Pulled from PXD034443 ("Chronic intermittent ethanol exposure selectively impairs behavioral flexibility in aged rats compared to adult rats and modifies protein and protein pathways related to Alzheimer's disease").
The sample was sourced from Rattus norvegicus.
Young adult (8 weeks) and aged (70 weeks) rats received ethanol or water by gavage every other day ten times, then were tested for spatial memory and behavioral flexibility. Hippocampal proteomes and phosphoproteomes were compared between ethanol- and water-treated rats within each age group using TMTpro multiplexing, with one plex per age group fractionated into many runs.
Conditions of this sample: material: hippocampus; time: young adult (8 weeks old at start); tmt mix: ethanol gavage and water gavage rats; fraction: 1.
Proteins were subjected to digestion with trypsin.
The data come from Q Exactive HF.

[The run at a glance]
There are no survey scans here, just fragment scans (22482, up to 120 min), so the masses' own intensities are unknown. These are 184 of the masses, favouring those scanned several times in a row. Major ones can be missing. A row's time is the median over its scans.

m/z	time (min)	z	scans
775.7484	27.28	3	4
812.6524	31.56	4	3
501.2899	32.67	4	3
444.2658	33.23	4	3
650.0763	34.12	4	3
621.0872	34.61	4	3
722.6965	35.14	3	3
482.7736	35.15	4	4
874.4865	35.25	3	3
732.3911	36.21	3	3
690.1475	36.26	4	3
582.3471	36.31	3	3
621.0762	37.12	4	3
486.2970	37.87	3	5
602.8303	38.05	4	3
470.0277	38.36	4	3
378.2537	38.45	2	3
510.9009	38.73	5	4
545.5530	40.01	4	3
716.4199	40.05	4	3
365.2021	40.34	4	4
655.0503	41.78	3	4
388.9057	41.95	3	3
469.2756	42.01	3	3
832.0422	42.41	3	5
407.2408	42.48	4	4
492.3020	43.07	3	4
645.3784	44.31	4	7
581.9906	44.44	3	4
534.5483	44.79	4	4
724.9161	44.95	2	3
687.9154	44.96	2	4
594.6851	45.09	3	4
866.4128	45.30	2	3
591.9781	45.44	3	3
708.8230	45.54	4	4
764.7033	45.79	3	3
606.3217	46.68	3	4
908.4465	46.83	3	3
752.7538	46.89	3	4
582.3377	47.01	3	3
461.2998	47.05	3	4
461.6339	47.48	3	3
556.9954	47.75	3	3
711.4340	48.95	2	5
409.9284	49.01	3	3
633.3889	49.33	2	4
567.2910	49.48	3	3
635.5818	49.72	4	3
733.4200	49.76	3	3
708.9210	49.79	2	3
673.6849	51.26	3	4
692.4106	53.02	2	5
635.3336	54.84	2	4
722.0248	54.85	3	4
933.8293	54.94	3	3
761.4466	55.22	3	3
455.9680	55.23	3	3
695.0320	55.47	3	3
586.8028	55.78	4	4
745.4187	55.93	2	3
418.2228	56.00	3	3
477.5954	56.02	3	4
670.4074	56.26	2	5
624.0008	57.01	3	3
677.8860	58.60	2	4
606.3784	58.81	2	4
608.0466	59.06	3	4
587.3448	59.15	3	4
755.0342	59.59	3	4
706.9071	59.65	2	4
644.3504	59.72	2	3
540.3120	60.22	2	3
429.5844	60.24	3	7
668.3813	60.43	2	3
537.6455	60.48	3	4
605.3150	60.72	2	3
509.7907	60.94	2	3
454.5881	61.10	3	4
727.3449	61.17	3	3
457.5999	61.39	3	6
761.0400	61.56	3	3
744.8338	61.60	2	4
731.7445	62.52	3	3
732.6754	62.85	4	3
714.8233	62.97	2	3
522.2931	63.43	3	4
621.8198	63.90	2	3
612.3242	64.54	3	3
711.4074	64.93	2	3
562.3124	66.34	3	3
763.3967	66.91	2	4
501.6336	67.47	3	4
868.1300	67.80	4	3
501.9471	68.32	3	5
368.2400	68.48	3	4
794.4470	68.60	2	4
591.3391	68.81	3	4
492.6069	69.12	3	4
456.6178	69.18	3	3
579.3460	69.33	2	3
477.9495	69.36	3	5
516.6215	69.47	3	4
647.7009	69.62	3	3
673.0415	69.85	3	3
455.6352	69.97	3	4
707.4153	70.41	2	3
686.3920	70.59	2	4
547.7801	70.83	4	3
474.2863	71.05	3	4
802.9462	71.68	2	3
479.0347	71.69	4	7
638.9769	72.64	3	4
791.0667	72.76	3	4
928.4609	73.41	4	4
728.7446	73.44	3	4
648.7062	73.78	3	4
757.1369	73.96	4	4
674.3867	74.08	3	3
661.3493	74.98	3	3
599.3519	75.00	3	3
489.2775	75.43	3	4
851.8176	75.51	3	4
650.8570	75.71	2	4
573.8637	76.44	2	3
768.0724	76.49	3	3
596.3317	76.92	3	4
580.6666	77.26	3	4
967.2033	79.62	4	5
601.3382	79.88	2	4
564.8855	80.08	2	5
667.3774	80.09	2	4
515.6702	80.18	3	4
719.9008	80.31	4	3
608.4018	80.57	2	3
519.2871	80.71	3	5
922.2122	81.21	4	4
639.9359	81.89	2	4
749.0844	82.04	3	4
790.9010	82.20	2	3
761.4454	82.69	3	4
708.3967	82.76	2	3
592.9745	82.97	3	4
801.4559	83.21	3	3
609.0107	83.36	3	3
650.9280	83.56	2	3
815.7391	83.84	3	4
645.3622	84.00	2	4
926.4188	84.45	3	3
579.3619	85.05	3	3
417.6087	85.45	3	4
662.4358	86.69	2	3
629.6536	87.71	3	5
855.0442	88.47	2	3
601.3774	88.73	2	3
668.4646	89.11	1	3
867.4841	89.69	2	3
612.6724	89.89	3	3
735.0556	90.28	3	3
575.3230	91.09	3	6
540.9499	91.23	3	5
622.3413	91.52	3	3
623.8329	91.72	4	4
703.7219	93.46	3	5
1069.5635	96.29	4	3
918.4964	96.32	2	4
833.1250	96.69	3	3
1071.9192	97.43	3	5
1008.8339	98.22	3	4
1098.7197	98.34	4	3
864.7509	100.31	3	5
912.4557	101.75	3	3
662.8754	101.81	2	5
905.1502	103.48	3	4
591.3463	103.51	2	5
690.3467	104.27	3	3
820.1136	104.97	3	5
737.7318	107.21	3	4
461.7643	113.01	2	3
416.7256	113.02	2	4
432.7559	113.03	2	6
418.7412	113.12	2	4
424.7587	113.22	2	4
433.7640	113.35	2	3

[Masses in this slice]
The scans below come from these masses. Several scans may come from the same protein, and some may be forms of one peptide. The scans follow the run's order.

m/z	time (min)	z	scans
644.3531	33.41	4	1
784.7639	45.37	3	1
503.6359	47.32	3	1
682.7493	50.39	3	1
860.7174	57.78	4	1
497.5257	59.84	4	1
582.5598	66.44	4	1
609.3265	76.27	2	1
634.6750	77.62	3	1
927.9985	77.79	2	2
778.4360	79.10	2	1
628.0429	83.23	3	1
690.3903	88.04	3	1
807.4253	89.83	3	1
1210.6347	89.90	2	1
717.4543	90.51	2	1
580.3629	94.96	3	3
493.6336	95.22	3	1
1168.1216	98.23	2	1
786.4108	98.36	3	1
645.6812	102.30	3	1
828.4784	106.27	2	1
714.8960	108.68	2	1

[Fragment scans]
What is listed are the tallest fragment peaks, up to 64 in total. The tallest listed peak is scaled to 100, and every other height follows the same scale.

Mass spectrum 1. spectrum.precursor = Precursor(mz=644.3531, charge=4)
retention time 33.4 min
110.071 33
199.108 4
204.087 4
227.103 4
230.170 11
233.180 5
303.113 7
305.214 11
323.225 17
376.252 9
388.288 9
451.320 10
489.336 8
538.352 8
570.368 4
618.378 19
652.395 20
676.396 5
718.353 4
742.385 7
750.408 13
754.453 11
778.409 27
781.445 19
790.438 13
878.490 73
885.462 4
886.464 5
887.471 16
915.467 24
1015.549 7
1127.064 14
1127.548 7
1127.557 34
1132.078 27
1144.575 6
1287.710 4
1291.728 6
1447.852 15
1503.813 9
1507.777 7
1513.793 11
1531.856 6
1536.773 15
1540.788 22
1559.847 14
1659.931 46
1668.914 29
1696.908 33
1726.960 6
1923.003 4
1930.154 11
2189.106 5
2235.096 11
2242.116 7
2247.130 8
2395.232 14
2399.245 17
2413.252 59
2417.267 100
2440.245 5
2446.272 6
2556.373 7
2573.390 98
Peak assignments:
- 451.32: y1
- 538.35: y2
- 652.40: y3
- 781.45: y4
- 878.49: y5
- 1015.55: y6
- 1447.85: y7
- 1659.93: y9
- 376.25: b1
- 489.34: b2
- 618.38: b3
- 778.41: b4
- 915.47: b5
- 1127.55: b7
- 1559.85: b8
- 1696.91: b9
- 1923.00: b11
- 887.47: a5
- 1531.86: a8
- 1668.91: a9
- 110.07: Imm-H
- 305.21: whole tag
Assignment: (tmtpro)-ALEC(cam)HPDK(tmtpro)HPENSK(tmtpro)
Posterior probability: 0.99
Other candidates: none
From: DnaJ homolog subfamily C member 12 (Dnajc12, Q925T0)

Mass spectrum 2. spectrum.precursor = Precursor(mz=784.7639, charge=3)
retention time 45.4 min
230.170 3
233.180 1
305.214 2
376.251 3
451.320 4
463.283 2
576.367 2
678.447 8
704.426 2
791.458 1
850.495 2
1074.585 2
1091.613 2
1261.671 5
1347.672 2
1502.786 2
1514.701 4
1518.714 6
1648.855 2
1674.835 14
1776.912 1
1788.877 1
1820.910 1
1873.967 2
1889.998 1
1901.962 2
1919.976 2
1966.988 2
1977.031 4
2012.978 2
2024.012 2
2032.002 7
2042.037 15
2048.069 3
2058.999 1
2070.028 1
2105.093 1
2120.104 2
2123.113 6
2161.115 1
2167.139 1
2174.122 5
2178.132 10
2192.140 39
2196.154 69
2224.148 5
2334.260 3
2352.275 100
Peak assignments:
- 451.32: y1
- 678.45: y4
- 850.50: y6
- 1261.67: y10
- 1648.86: y14
- 1776.91: y15
- 1890.00: y16
- 1977.03: y17
- 376.25: b1
- 463.28: b2
- 576.37: b3
- 704.43: b4
- 791.46: b5
- 1091.61: b8
- 1502.79: b12
- 1674.84: b14
- 1788.88: b16
- 1901.96: b17
- 1074.59: b8-17
- 1873.97: a17
- 2352.28: prec
- 305.21: whole tag
Assignment: (tmtpro)-ASLQSGSRPGQEGDGGLK(tmtpro)
Posterior probability: 0.99
Other candidates: none
From: Protein HEXIM1 (Hexim1, Q5M9G1)

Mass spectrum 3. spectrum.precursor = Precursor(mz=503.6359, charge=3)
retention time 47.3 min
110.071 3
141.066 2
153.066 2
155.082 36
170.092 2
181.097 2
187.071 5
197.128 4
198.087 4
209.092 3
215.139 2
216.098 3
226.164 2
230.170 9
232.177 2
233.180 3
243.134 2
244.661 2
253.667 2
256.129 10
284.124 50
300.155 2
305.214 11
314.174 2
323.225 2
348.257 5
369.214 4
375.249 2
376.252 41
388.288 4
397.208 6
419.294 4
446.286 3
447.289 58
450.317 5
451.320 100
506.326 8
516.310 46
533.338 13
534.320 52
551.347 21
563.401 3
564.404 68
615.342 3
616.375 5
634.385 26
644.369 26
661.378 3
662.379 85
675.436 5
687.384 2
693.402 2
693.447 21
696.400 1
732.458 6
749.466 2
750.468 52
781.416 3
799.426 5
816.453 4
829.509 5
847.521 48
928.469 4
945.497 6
Peak assignments:
- 451.32: y1
- 226.16: y1^2
- 564.40: y2
- 693.45: y3
- 750.47: y4
- 847.52: y5
- 376.25: b1
- 447.29: b2
- 534.32: b3
- 662.38: b4
- 816.45: b6
- 945.50: b7
- 675.44: y3-18
- 732.46: y4-18
- 829.51: y5-18
- 516.31: b3-18
- 644.37: b4-18
- 799.43: b6-17
- 928.47: b7-17
- 348.26: a1
- 419.29: a2
- 506.33: a3
- 634.39: a4
- 155.08: PG internal
- 187.07: GE internal
- 198.09: SQ-18 internal
- 215.14: EL-28 internal
- 216.10: SQ internal
- 243.13: EL internal
- 284.12: PGE internal
- 300.16: GEL internal
- 397.21: PGEL internal
- 305.21: whole tag
Assignment: (tmtpro)-AASQPGELK(tmtpro)
Posterior probability: 0.99
Other candidates: none
From: Carboxypeptidase E (Cpe, P15087)

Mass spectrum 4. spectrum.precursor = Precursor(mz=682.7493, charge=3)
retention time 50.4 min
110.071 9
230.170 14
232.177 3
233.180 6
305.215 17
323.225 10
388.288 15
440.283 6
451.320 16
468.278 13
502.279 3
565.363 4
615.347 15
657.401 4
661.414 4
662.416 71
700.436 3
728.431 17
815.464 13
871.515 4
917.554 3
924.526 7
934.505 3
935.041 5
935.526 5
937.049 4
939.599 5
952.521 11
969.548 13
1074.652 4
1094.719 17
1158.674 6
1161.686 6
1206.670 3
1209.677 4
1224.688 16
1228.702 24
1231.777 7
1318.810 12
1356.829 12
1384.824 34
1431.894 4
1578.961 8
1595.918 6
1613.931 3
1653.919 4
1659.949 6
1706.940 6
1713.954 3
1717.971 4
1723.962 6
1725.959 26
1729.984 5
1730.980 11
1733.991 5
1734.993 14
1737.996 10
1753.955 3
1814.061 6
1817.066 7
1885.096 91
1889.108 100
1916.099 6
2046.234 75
Peak assignments:
- 451.32: y1
- 565.36: y2
- 662.42: y3
- 1094.72: y4
- 1231.78: y5
- 1318.81: y6
- 1431.89: y7
- 1578.96: y8
- 468.28: b1
- 615.35: b2
- 728.43: b3
- 815.46: b4
- 952.52: b5
- 1384.82: b6
- 1595.92: b8
- 934.51: b5-18
- 440.28: a1
- 700.44: a3
- 924.53: a5
- 1356.83: a6
- 2046.23: prec
- 657.40: SHK(tmtpro) internal
- 110.07: Imm-H
- 305.22: whole tag
Assignment: (tmtpro)-YFISHK(tmtpro)PNK(tmtpro)
Posterior probability: 0.99
Other candidates: none
From: PiggyBac transposable element derived 5 (Pgbd5, D3ZSZ4)

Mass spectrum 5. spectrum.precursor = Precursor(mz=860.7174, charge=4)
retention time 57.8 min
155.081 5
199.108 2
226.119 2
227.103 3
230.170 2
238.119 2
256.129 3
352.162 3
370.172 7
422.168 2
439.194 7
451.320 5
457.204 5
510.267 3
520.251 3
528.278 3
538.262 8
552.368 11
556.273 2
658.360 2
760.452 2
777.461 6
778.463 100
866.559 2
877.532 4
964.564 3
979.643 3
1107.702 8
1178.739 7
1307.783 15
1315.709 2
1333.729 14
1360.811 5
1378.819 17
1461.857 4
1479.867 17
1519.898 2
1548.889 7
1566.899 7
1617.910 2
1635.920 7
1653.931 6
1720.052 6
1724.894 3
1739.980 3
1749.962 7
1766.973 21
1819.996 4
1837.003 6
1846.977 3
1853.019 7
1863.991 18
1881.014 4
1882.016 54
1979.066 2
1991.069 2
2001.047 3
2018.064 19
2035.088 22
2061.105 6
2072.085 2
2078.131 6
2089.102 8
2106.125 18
Peak assignments:
- 451.32: y1
- 552.37: y2
- 778.46: y4
- 877.53: y5
- 964.56: y6
- 1333.73: y10
- 866.56: b2
- 979.64: b3
- 1107.70: b4
- 1178.74: b5
- 1307.78: b6
- 1378.82: b7
- 1479.87: b8
- 1566.90: b9
- 1653.93: b10
- 1882.02: b12
- 1979.07: b13
- 760.45: y4-18
- 1315.71: y10-18
- 658.36: y10-18^2
- 1360.81: b7-18
- 1461.86: b8-18
- 1548.89: b9-18
- 1635.92: b10-18
- 1749.96: b11-18
- 1863.99: b12-18
- 2018.06: b14-18
- 2089.10: b15-18
- 155.08: PG internal
- 199.11: PE-28 internal
- 226.12: PGA internal
- 227.10: PE internal
- 238.12: PGT-18 internal
- 256.13: PGT internal
- 370.17: PGTN internal
- 457.20: PGTNS internal
- 556.27: PGTNSV internal
Assignment: (tmtpro)-K(tmtpro)ELQAEATSSNNPGAPGTNSVPETK(tmtpro)
Posterior probability: 0.99
Other candidates: none
From: UBX domain protein 6 (Ubxn6, A0A0G2K012)

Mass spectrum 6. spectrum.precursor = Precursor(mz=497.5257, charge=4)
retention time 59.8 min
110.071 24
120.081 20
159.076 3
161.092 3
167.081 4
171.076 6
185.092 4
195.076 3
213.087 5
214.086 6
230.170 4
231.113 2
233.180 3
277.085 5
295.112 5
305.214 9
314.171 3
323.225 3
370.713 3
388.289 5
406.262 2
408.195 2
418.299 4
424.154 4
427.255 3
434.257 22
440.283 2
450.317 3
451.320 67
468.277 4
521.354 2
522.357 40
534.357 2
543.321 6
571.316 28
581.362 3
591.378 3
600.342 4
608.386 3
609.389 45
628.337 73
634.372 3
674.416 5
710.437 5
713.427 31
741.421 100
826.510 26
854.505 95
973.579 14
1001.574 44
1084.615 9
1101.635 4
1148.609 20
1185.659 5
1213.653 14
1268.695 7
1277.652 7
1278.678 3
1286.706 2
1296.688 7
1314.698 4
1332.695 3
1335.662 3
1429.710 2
Peak assignments:
- 451.32: y1
- 522.36: y2
- 609.39: y3
- 710.44: y4
- 434.26: b1
- 571.32: b2
- 628.34: b3
- 741.42: b4
- 854.51: b5
- 1001.57: b6
- 1148.61: b7
- 1277.65: b8
- 591.38: y3-18
- 1084.62: b7-64
- 1213.65: b8-64
- 1314.70: b9-64
- 406.26: a1
- 543.32: a2
- 600.34: a3
- 713.43: a4
- 826.51: a5
- 973.58: a6
- 159.08: SA internal
- 277.09: M(ox)E internal
- 295.11: FM(ox) internal
- 408.20: IFM(ox) internal
- 424.15: FM(ox)E internal
- 110.07: Imm-H
- 120.08: Imm-F
- 305.21: whole tag
Assignment: (tmtpro)-EHGLIFM(ox)ETSAK(tmtpro)
Posterior probability: 0.99
Other candidates: none
From: Ras-related protein Rab-2A (Rab2a, P05712)

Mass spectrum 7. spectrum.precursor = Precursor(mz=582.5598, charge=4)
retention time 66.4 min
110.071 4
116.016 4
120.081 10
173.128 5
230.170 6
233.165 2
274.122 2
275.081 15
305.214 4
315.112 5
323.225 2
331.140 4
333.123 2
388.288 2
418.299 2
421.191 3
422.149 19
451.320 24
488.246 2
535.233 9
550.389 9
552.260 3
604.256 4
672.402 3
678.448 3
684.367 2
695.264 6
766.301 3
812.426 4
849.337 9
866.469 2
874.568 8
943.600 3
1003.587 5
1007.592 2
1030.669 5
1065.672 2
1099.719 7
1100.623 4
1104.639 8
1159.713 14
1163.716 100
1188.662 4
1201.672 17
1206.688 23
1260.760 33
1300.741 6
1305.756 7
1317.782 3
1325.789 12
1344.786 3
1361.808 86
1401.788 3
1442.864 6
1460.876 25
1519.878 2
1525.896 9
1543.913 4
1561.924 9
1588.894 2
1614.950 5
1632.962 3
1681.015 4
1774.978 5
Peak assignments:
- 451.32: y1
- 550.39: y2
- 678.45: y3
- 874.57: y5
- 1030.67: y6
- 1159.71: y7
- 1260.76: y8
- 1361.81: y9
- 1460.88: y10
- 1561.92: y11
- 1632.96: y12
- 275.08: b2
- 422.15: b3
- 535.23: b4
- 695.26: b5
- 766.30: b6
- 1344.79: y9-17
- 672.40: y9-18^2
- 1442.86: y10-18
- 1543.91: y11-18
- 1614.95: y12-18
- 1774.98: y13-18
- 849.34: b7-18
- 274.12: LC(cam) internal
- 315.11: C(cam)AT-18 internal
- 333.12: C(cam)AT internal
- 421.19: C(cam)FL internal
- 488.25: TTER internal
- 120.08: Imm-F
- 305.21: whole tag
Assignment: NC(cam)FLC(cam)ATVTTERPVQVK(tmtpro)
Posterior probability: 0.99
Other candidates: none
From: Exocyst complex component 1 (Exoc1, A0A8I5ZLJ5)

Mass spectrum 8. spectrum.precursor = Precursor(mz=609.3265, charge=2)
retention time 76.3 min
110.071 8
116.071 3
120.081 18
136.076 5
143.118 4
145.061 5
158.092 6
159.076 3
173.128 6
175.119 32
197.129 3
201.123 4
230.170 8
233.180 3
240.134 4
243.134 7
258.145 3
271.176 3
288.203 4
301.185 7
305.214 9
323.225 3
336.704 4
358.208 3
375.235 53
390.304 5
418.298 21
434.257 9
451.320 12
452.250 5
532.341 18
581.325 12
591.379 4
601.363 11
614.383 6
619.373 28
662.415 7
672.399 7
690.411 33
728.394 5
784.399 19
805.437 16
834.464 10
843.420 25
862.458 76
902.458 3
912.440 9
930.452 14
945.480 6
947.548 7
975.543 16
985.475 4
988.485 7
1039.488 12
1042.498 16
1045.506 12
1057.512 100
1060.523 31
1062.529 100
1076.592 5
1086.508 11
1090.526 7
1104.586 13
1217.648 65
Peak assignments:
- 175.12: y1
- 288.20: y2
- 375.24: y3
- 784.40: y6
- 434.26: b1
- 581.33: b2
- 728.39: b3
- 843.42: b4
- 930.45: b5
- 158.09: y1-17
- 271.18: y2-17
- 358.21: y3-17
- 912.44: b5-18
- 902.46: a5
- 1217.65: prec
- 120.08: Imm-F
- 305.21: whole tag
Assignment: (tmtpro)-EFFDSIR
Posterior probability: 0.99
Other candidates: none
From: LRR binding FLII interacting protein 1 (Lrrfip1, A0A8I6A6Y5)

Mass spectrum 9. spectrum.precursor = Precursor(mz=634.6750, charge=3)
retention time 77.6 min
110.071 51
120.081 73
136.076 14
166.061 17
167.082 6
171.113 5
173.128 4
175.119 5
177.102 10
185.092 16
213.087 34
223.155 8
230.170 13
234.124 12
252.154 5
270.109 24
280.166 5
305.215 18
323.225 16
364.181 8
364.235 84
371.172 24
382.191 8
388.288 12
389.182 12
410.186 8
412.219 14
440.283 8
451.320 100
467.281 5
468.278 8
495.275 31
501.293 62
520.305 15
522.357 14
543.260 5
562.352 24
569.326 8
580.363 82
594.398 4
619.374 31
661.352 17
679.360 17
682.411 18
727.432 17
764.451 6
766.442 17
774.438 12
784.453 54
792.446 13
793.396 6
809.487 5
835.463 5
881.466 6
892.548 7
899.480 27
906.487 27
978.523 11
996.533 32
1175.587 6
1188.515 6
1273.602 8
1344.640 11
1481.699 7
Peak assignments:
- 451.32: y1
- 580.36: y2
- 727.43: y3
- 784.45: y4
- 899.48: y5
- 996.53: y6
- 364.24: b3
- 495.28: b4
- 679.36: b6
- 792.45: b7
- 906.49: b8
- 1175.59: b11
- 562.35: y2-18
- 766.44: y4-18
- 881.47: y5-18
- 978.52: y6-18
- 661.35: b6-18
- 774.44: b7-18
- 223.16: a2
- 467.28: a4
- 764.45: a7
- 167.08: PS-18 internal
- 185.09: PS internal
- 213.09: PD internal
- 270.11: PDG internal
- 382.19: HIM internal
- 412.22: PSLN internal
- 110.07: Imm-H
- 120.08: Imm-F
- 305.22: whole tag
Assignment: IHIMPSLNPDGFEK(tmtpro)
Posterior probability: 0.99
Other candidates: none
From: Carboxypeptidase E (Cpe, P15087)

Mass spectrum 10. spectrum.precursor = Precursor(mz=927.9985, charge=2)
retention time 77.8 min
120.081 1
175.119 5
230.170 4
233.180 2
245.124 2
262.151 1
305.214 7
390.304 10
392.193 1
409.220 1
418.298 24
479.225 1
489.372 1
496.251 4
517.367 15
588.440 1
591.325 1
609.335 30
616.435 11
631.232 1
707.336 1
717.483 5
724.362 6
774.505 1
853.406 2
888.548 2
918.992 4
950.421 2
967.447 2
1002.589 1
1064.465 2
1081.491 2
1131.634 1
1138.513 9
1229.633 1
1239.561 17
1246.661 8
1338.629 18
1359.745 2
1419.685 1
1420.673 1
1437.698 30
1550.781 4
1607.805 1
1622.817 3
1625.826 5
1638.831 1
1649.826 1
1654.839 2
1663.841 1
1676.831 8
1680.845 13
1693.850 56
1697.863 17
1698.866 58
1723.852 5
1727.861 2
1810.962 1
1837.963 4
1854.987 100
Peak assignments:
- 175.12: y1
- 262.15: y2
- 409.22: y3
- 496.25: y4
- 609.34: y5
- 724.36: y6
- 853.41: y7
- 967.45: y8
- 1081.49: y9
- 1138.51: y10
- 1239.56: y11
- 1338.63: y12
- 1437.70: y13
- 418.30: b1
- 517.37: b2
- 616.44: b3
- 717.48: b4
- 774.51: b5
- 888.55: b6
- 1002.59: b7
- 1131.63: b8
- 1246.66: b9
- 1359.75: b10
- 245.12: y2-17
- 392.19: y3-17
- 479.23: y4-17
- 591.33: y5-18
- 707.34: y6-17
- 950.42: y8-17
- 1064.47: y9-17
- 1419.69: y13-18
- 1420.67: y13-17
- 1229.63: b9-17
- 1663.84: b13-17
- 390.30: a1
- 489.37: a2
- 588.44: a3
- 918.99: prec-18^2
- 1854.99: prec
- 120.08: Imm-F
- 305.21: whole tag
Assignment: (tmtpro)-IVVTGNNEDISFSR
Posterior probability: 0.99
Other candidates: none
From: Mitochondrial fission factor (Mff, A0A0G2K8F3)

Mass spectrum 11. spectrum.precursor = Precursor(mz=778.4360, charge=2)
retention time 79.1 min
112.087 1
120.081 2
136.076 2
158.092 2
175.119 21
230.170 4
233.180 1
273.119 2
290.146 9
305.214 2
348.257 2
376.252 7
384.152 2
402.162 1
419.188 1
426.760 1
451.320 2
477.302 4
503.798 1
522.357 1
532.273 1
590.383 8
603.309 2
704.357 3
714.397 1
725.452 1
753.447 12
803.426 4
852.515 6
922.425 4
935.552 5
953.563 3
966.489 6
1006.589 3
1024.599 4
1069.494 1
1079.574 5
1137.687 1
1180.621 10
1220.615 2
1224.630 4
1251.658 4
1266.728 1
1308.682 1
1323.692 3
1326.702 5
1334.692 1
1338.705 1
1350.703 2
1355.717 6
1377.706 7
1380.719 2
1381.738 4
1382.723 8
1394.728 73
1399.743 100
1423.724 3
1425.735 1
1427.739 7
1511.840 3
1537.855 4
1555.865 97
Peak assignments:
- 175.12: y1
- 290.15: y2
- 419.19: y3
- 532.27: y4
- 603.31: y5
- 704.36: y6
- 803.43: y7
- 966.49: y8
- 1079.57: y9
- 1180.62: y10
- 376.25: b1
- 477.30: b2
- 590.38: b3
- 753.45: b4
- 852.52: b5
- 953.56: b6
- 1024.60: b7
- 1137.69: b8
- 1266.73: b9
- 158.09: y1-17
- 273.12: y2-17
- 402.16: y3-17
- 935.55: b6-18
- 1006.59: b7-18
- 348.26: a1
- 725.45: a4
- 1555.87: prec
- 112.09: Imm-R-17
- 136.08: Imm-Y
- 305.21: whole tag
Assignment: (tmtpro)-ATLYVTAIEDR
Posterior probability: 0.99
Other candidates: none
From: Protein arginine N-methyltransferase 1 (Prmt1, Q63009)

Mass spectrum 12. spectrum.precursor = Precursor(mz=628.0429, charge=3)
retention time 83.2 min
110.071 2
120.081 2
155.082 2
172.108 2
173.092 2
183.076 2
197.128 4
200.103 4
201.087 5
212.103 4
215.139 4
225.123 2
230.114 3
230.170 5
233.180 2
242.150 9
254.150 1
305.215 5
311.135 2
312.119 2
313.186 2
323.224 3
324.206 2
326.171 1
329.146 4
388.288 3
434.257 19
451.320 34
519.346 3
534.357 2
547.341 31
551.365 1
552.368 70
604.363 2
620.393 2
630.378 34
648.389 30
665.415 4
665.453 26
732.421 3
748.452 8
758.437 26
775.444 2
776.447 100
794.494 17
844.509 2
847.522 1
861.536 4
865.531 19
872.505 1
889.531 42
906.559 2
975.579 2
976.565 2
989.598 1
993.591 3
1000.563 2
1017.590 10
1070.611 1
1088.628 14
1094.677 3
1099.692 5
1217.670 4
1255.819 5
Peak assignments:
- 451.32: y1
- 552.37: y2
- 665.45: y3
- 794.49: y4
- 865.53: y5
- 993.59: y6
- 434.26: b1
- 547.34: b2
- 648.39: b3
- 776.45: b4
- 889.53: b5
- 1017.59: b6
- 1088.63: b7
- 1217.67: b8
- 534.36: y2-18
- 847.52: y5-18
- 975.58: y6-18
- 976.57: y6-17
- 630.38: b3-18
- 758.44: b4-18
- 872.51: b5-17
- 1000.56: b6-17
- 1070.61: b7-18
- 519.35: a2
- 620.39: a3
- 748.45: a4
- 861.54: a5
- 989.60: a6
- 172.11: QA-28 internal
- 173.09: AE-28 internal
- 183.08: AE-18 internal
- 197.13: IT-18 internal
- 200.10: QA internal
- 201.09: AE internal
- 212.10: TQ-18 internal
- 215.14: IT internal
- 230.11: TQ internal
- 242.15: QL internal
- 311.14: QAE-18 internal
- 313.19: LQA internal
- 329.15: QAE internal
- 305.22: whole tag
Assignment: (tmtpro)-EITQLQAEITK(tmtpro)
Posterior probability: 0.99
Other candidates: none
From: Huntingtin-associated protein 1 (Hap1, P54256)

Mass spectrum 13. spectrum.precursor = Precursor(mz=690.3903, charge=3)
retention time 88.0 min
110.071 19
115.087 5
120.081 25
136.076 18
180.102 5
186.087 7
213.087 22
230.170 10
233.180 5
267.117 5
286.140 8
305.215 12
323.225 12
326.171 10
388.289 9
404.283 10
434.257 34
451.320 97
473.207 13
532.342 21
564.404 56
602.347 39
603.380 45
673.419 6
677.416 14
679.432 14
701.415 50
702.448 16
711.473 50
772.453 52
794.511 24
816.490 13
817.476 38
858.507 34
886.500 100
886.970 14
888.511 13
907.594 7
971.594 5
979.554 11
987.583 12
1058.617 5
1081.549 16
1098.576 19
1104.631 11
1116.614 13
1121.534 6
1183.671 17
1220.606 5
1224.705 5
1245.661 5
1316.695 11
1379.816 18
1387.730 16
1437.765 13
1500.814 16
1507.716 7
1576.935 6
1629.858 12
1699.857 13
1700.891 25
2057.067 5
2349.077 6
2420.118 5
Peak assignments:
- 451.32: y1
- 564.40: y2
- 711.47: y3
- 858.51: y4
- 971.59: y5
- 1183.67: y7
- 434.26: b1
- 602.35: b3
- 701.42: b4
- 772.45: b5
- 886.50: b6
- 1098.58: b8
- 794.51: y4-64
- 907.59: y5-64
- 1081.55: b8-17
- 673.42: a4
- 186.09: AN internal
- 213.09: PD internal
- 326.17: PDI internal
- 473.21: PDIM(ox) internal
- 120.08: Imm-F
- 305.22: whole tag
Assignment: (tmtpro)-EPAVANPDIM(ox)FIK(tmtpro)
Posterior probability: 0.99
Other candidates: none
From: Anoctamin (Ano3, F1M0A0)

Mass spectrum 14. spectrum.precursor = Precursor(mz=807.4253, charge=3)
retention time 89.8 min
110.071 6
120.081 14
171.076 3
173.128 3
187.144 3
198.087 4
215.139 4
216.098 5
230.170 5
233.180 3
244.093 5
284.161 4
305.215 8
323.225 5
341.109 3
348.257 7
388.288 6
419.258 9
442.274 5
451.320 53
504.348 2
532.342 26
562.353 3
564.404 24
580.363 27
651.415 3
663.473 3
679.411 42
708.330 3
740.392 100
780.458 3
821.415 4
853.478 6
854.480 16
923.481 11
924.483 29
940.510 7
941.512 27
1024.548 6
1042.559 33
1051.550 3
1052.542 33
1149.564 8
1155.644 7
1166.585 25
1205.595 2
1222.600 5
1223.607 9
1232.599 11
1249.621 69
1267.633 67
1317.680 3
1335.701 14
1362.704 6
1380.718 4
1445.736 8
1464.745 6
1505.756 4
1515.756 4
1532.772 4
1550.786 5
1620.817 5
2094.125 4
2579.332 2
Peak assignments:
- 451.32: y1
- 580.36: y2
- 740.39: y3
- 853.48: y4
- 940.51: y5
- 419.26: b1
- 532.34: b2
- 679.41: b3
- 923.48: b5
- 562.35: y2-18
- 504.35: a2
- 651.42: a3
- 187.14: TL-28 internal
- 198.09: NT-18 internal
- 215.14: TL internal
- 216.10: NT internal
- 244.09: DQ internal
- 120.08: Imm-F
- 305.22: whole tag
Assignment: (tmtpro)-NLFEDQNTLTSIC(cam)EK(tmtpro)
Posterior probability: 0.99
Other candidates: none
From: Exportin-2 (Cse1l, A0ABK0L107)

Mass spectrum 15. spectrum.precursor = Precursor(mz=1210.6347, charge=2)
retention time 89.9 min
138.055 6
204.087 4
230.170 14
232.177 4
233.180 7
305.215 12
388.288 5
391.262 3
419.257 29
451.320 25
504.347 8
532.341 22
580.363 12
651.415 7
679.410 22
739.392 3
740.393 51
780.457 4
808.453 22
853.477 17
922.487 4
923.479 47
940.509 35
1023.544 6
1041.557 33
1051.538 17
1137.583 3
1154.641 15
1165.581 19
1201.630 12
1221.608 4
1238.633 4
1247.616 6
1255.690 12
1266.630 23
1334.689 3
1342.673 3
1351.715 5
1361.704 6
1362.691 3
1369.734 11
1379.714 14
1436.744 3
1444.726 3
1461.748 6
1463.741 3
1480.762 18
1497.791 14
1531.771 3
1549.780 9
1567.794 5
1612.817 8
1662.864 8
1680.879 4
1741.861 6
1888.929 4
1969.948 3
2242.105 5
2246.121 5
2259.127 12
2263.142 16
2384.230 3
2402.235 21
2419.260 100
Same neutral mass as scan 14, at another charge and at about the same time. Shared peaks include that scan's b2, b3, b5, y1, y2, y3, y4 and y5.
Peak assignments:
- 451.32: y1
- 580.36: y2
- 740.39: y3
- 853.48: y4
- 940.51: y5
- 1041.56: y6
- 1154.64: y7
- 1255.69: y8
- 1369.73: y9
- 1497.79: y10
- 1612.82: y11
- 1741.86: y12
- 1888.93: y13
- 419.26: b1
- 532.34: b2
- 679.41: b3
- 808.45: b4
- 923.48: b5
- 1051.54: b6
- 1165.58: b7
- 1266.63: b8
- 1379.71: b9
- 1480.76: b10
- 1567.79: b11
- 1680.88: b12
- 1969.95: b14
- 1023.54: y6-18
- 1351.72: y9-18
- 1361.70: b9-18
- 1362.69: b9-17
- 1463.74: b10-17
- 1549.78: b11-18
- 1662.86: b12-18
- 391.26: a1
- 504.35: a2
- 651.42: a3
- 780.46: a4
- 1137.58: a7
- 1238.63: a8
- 1201.63: prec-18^2
- 305.22: whole tag
Assignment: (tmtpro)-NLFEDQNTLTSIC(cam)EK(tmtpro)
Posterior probability: 0.99
Other candidates: none
From: Exportin-2 (Cse1l, A0ABK0L107)

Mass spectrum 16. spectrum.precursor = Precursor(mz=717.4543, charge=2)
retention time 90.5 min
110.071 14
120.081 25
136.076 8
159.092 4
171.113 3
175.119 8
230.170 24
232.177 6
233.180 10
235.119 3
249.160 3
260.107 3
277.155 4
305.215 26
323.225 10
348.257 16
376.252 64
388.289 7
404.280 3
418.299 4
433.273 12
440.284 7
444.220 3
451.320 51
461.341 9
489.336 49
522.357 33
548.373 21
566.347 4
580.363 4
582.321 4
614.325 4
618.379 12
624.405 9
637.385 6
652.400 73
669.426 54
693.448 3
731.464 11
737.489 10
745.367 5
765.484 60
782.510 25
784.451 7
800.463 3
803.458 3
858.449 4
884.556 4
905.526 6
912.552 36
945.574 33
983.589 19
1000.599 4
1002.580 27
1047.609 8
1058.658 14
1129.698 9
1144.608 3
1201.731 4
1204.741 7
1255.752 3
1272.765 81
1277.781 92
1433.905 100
Peak assignments:
- 451.32: y1
- 522.36: y2
- 669.43: y3
- 782.51: y4
- 945.57: y5
- 1058.66: y6
- 376.25: b1
- 489.34: b2
- 652.40: b3
- 765.48: b4
- 912.55: b5
- 983.59: b6
- 348.26: a1
- 461.34: a2
- 624.41: a3
- 737.49: a4
- 884.56: a5
- 1433.91: prec
- 249.16: IY-28 internal
- 277.16: IY internal
- 120.08: Imm-F
- 136.08: Imm-Y
- 305.22: whole tag
Assignment: (tmtpro)-AIYIFAK(tmtpro)
Posterior probability: 0.99
Other candidates: none
From: Glutathione S-transferase theta-1 (Gstt1, Q01579)

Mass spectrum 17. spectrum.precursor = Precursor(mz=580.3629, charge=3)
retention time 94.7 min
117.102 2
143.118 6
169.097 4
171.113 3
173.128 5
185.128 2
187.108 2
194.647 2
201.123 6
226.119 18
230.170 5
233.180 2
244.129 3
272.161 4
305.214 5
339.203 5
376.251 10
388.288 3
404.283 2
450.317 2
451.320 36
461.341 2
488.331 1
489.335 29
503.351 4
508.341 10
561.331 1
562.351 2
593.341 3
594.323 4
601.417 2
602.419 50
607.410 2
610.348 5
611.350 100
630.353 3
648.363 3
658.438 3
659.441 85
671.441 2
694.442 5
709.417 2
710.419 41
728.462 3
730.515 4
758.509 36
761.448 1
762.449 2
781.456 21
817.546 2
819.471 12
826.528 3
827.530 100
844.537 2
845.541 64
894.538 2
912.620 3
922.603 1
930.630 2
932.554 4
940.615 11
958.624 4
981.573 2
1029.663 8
Peak assignments:
- 451.32: y1
- 508.34: y2
- 607.41: y3
- 694.44: y4
- 404.28: b1
- 503.35: b2
- 602.42: b3
- 762.45: b4
- 819.47: b5
- 932.55: b6
- 305.21: whole tag
Assignment: (tmtpro)-VVVC(cam)GLLSVGK(tmtpro)
Posterior probability: 0.99
Other candidates: none
From: NFKB inhibitor interacting Ras-like 1 (Nkiras1, A0A8I6APQ3)

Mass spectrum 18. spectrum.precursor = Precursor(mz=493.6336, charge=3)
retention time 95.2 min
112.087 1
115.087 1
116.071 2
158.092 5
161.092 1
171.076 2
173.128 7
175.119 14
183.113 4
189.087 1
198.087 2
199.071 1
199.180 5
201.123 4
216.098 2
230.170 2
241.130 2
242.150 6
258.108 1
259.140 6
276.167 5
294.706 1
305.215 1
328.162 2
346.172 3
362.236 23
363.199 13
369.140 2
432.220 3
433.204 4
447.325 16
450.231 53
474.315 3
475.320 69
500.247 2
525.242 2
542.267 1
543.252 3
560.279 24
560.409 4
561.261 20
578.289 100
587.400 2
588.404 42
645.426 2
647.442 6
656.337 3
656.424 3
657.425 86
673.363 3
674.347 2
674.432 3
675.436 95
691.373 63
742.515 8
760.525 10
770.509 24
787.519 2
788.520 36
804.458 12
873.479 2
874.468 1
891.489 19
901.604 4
Peak assignments:
- 175.12: y1
- 276.17: y2
- 363.20: y3
- 450.23: y4
- 578.29: y5
- 691.37: y6
- 804.46: y7
- 891.49: y8
- 362.24: b1
- 475.32: b2
- 588.40: b3
- 675.44: b4
- 788.52: b5
- 901.60: b6
- 158.09: y1-17
- 259.14: y2-17
- 346.17: y3-17
- 432.22: y4-18
- 433.20: y4-17
- 560.28: y5-18
- 561.26: y5-17
- 673.36: y6-18
- 674.35: y6-17
- 873.48: y8-18
- 874.47: y8-17
- 657.43: b4-18
- 770.51: b5-18
- 447.33: a2
- 560.41: a3
- 647.44: a4
- 760.53: a5
- 161.09: ST-28 internal
- 171.08: ST-18 internal
- 173.13: LS-28 internal
- 183.11: LS-18 internal
- 189.09: ST internal
- 198.09: QS-18 internal
- 201.12: LS internal
- 216.10: QS internal
- 242.15: IQ internal
- 112.09: Imm-R-17
- 305.22: whole tag
Assignment: (tmtpro)-GILSLIQSSTR
Posterior probability: 0.99
Other candidates: none
From: Mitochondrial fission factor (Mff, A0A0G2K8F3)

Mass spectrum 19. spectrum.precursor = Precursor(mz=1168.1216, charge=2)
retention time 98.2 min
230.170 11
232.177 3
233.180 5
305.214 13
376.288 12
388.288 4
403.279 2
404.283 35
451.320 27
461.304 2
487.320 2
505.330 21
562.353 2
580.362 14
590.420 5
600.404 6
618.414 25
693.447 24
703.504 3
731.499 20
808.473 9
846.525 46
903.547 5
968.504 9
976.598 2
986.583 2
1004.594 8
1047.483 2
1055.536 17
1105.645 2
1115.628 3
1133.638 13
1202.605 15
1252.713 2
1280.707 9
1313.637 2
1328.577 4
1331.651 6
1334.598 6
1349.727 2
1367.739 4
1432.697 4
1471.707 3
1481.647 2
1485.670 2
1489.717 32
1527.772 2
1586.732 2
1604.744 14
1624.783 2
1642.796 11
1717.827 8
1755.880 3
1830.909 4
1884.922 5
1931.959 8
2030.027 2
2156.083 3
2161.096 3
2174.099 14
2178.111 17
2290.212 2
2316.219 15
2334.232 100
Peak assignments:
- 451.32: y1
- 580.36: y2
- 693.45: y3
- 808.47: y4
- 968.50: y5
- 1055.54: y6
- 1202.61: y7
- 1331.65: y8
- 1432.70: y9
- 1489.72: y10
- 1604.74: y11
- 1717.83: y12
- 1830.91: y13
- 1931.96: y14
- 404.28: b1
- 505.33: b2
- 618.41: b3
- 731.50: b4
- 846.53: b5
- 903.55: b6
- 1004.59: b7
- 1133.64: b8
- 1280.71: b9
- 1367.74: b10
- 1527.77: b11
- 1642.80: b12
- 1755.88: b13
- 1884.92: b14
- 562.35: y2-18
- 1313.64: y8-18
- 1471.71: y10-18
- 1586.73: y11-18
- 487.32: b2-18
- 600.40: b3-18
- 986.58: b7-18
- 1115.63: b8-18
- 1349.73: b10-18
- 1624.78: b12-18
- 376.29: a1
- 590.42: a3
- 703.50: a4
- 976.60: a7
- 1105.65: a8
- 1252.71: a9
- 305.21: whole tag
Assignment: (tmtpro)-VTLLDGTEFSC(cam)DLEK(tmtpro)
Posterior probability: 0.99
Other candidates: none
From: Erythrocyte membrane protein band 4.1-like 2 (Epb41l2, D3ZAY7)

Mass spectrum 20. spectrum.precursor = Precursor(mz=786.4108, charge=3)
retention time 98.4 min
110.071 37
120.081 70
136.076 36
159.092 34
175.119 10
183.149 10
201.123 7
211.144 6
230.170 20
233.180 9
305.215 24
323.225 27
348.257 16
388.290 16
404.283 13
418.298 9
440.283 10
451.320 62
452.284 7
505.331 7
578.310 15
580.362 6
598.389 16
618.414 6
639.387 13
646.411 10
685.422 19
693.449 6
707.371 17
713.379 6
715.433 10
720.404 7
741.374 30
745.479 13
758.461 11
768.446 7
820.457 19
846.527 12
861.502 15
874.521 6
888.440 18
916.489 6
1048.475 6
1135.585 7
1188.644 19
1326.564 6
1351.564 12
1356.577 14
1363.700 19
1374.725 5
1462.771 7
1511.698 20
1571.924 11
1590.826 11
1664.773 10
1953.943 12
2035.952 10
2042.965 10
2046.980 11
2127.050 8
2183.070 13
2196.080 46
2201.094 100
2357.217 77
Compared with scan 19, the neutral mass is about 21.98 Da heavier. Recurring here: that scan's b1, b2, b3, b5, y1, y2 and y3. Moved by the same mass: scan 19's b12 to 1664.77, y10 to 1511.70, y14 to 1953.94.
Peak assignments:
- 451.32: y1
- 580.36: y2
- 693.45: y3
- 1511.70: y10
- 1953.94: y14
- 404.28: b1
- 505.33: b2
- 618.41: b3
- 846.53: b5
- 1664.77: b12
- 2357.22: prec
- 120.08: Imm-F
- 305.22: whole tag
Assignment: (tmtpro)-VTLLDGTEFSC(cam)DLEK(tmtpro) with a sodium ion in place of a proton (+21.982 Da) (unlocalised)
Posterior probability: 0.90
Other candidates: none
From: Erythrocyte membrane protein band 4.1-like 2 (Epb41l2, D3ZAY7)

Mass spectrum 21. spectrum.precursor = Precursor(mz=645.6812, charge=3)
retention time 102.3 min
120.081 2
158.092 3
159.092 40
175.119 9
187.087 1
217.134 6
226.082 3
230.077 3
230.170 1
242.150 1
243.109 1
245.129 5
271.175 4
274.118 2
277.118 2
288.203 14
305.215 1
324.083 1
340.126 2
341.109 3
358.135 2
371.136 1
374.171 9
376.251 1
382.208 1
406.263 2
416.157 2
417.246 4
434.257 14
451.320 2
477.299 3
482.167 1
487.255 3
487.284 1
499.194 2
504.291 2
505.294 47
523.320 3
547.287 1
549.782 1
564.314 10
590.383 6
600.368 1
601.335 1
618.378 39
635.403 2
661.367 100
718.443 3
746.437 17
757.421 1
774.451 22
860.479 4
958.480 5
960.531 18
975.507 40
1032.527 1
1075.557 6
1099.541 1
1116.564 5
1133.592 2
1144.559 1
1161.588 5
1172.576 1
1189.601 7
Peak assignments:
- 175.12: y1
- 288.20: y2
- 417.25: y3
- 564.31: y4
- 661.37: y5
- 774.45: y6
- 960.53: y7
- 1075.56: y8
- 1189.60: y9
- 434.26: b1
- 505.29: b2
- 618.38: b3
- 746.44: b4
- 860.48: b5
- 975.51: b6
- 1161.59: b7
- 158.09: y1-17
- 271.18: y2-17
- 547.29: y4-17
- 757.42: y6-17
- 1172.58: y9-17
- 487.28: b2-18
- 600.37: b3-18
- 958.48: b6-17
- 1144.56: b7-17
- 406.26: a1
- 477.30: a2
- 590.38: a3
- 718.44: a4
- 1133.59: a7
- 217.13: PF-28 internal
- 230.08: ND internal
- 242.15: LQ internal
- 243.11: QN internal
- 245.13: PF internal
- 277.12: FE internal
- 358.14: QND internal
- 374.17: PFE internal
- 416.16: NDW internal
- 487.26: LPFE internal
- 120.08: Imm-F
- 159.09: Imm-W
- 305.22: whole tag
Assignment: (tmtpro)-EALQNDWLPFELR
Posterior probability: 0.99
Other candidates: none
From: UBX domain protein 6 (Ubxn6, A0A0G2K012)

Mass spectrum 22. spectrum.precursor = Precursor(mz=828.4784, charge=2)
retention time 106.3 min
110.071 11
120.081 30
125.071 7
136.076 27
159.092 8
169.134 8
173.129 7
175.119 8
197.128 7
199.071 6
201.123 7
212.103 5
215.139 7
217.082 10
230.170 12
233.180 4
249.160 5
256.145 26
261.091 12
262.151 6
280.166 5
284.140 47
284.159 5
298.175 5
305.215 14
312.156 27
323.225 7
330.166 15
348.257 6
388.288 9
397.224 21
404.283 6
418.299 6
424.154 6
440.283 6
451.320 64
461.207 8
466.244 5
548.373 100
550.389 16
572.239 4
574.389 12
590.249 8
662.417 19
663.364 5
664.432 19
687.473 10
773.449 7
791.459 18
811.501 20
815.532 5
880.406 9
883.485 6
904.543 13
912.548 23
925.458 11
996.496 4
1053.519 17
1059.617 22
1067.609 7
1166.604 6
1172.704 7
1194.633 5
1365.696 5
Peak assignments:
- 451.32: y1
- 550.39: y2
- 664.43: y3
- 811.50: y4
- 912.55: y5
- 1059.62: y6
- 1172.70: y7
- 201.12: b2
- 298.18: b3
- 280.17: b3-18
- 466.24: b4-18
- 173.13: a2
- 397.22: LPW internal
- 120.08: Imm-F
- 159.09: Imm-W
- 305.22: whole tag
Assignment: SLPWLFTFNVK(tmtpro)
Posterior probability: 0.99
Other candidates: none
From: Erythrocyte membrane protein band 4.1-like 2 (Epb41l2, D3ZAY7)

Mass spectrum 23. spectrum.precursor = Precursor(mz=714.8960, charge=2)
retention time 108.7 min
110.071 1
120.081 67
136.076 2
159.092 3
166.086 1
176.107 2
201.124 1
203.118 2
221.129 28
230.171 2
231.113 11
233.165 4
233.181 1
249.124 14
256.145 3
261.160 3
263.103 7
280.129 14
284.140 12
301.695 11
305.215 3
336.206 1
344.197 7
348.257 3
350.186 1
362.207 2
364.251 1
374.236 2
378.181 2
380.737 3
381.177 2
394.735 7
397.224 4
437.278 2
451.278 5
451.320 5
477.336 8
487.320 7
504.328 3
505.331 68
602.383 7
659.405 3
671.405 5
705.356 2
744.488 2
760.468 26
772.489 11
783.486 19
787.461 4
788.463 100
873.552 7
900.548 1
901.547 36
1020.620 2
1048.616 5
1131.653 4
Peak assignments:
- 280.13: y2
- 381.18: y3
- 505.33: b2
- 602.38: b3
- 788.46: b4
- 901.55: b5
- 1048.62: b6
- 263.10: y2-17
- 487.32: b2-18
- 1131.65: b7-18
- 364.25: a1
- 477.34: a2
- 760.47: a4
- 873.55: a5
- 1020.62: a6
- 221.13: FT-28 internal
- 231.11: FT-18 internal
- 233.17: LF-28 internal
- 249.12: FT internal
- 256.15: PW-28 internal
- 261.16: LF internal
- 284.14: PW internal
- 344.20: LFT-18 internal
- 362.21: LFT internal
- 397.22: LPW internal
- 120.08: Imm-F
- 159.09: Imm-W
- 305.22: whole tag
Assignment: (tmtpro)-SLPWLFTFN
Posterior probability: 0.99
Other candidates: none
From: Erythrocyte membrane protein band 4.1-like 2 (Epb41l2, D3ZAY7)

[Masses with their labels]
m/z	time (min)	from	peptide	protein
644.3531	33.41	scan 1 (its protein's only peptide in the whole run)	(tmtpro)-ALEC(cam)HPDK(tmtpro)HPENSK(tmtpro)	Dnajc12 (rests on one peptide)
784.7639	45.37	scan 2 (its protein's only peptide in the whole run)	(tmtpro)-ASLQSGSRPGQEGDGGLK(tmtpro)	Hexim1 (rests on one peptide)
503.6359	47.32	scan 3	(tmtpro)-AASQPGELK(tmtpro)	Cpe
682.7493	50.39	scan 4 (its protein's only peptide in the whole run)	(tmtpro)-YFISHK(tmtpro)PNK(tmtpro)	Pgbd5 (rests on one peptide)
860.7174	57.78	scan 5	(tmtpro)-K(tmtpro)ELQAEATSSNNPGAPGTNSVPETK(tmtpro)	Ubxn6
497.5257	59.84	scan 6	(tmtpro)-EHGLIFM(ox)ETSAK(tmtpro)	Rab2a
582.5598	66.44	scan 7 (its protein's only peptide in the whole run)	NC(cam)FLC(cam)ATVTTERPVQVK(tmtpro)	Exoc1 (rests on one peptide)
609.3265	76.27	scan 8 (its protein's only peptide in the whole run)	(tmtpro)-EFFDSIR	Lrrfip1 (rests on one peptide)
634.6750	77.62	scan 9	IHIMPSLNPDGFEK(tmtpro)	Cpe
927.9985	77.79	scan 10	(tmtpro)-IVVTGNNEDISFSR	Mff
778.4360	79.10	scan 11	(tmtpro)-ATLYVTAIEDR	Prmt1
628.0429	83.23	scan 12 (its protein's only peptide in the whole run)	(tmtpro)-EITQLQAEITK(tmtpro)	Hap1 (rests on one peptide)
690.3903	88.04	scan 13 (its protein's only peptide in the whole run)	(tmtpro)-EPAVANPDIM(ox)FIK(tmtpro)	Ano3 (rests on one peptide)
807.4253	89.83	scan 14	(tmtpro)-NLFEDQNTLTSIC(cam)EK(tmtpro)	Cse1l
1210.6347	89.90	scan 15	(tmtpro)-NLFEDQNTLTSIC(cam)EK(tmtpro)	Cse1l
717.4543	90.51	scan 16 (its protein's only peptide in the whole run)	(tmtpro)-AIYIFAK(tmtpro)	Gstt1 (rests on one peptide)
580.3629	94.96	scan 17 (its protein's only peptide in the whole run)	(tmtpro)-VVVC(cam)GLLSVGK(tmtpro)	Nkiras1 (rests on one peptide)
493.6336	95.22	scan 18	(tmtpro)-GILSLIQSSTR	Mff
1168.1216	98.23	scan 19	(tmtpro)-VTLLDGTEFSC(cam)DLEK(tmtpro)	Epb41l2
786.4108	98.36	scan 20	(tmtpro)-VTLLDGTEFSC(cam)DLEK(tmtpro) + a sodium ion in place of a proton (+21.982 Da) (site open)	Epb41l2
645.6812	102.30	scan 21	(tmtpro)-EALQNDWLPFELR	Ubxn6
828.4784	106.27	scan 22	SLPWLFTFNVK(tmtpro)	Epb41l2
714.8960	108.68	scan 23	(tmtpro)-SLPWLFTFN	Epb41l2

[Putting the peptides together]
- Scans 3 and 9: 2 peptides of Carboxypeptidase E (Cpe, P15087). These scans cover residues 151-173 of its 476 residues.
- Scans 5 and 21: 2 peptides of UBX domain protein 6 (Ubxn6, A0A0G2K012). These scans cover residues 168-192 and 450-462 of its 524 residues.
- Scans 10 and 18: 2 peptides of Mitochondrial fission factor (Mff, A0A0G2K8F3). These scans cover residues 83-96 and 201-211 of its 328 residues.
- Scans 19, 20, 22 and 23: 3 peptides of Erythrocyte membrane protein band 4.1-like 2 (Epb41l2, D3ZAY7). These scans cover residues 217-231 and 280-290 of its 802 residues.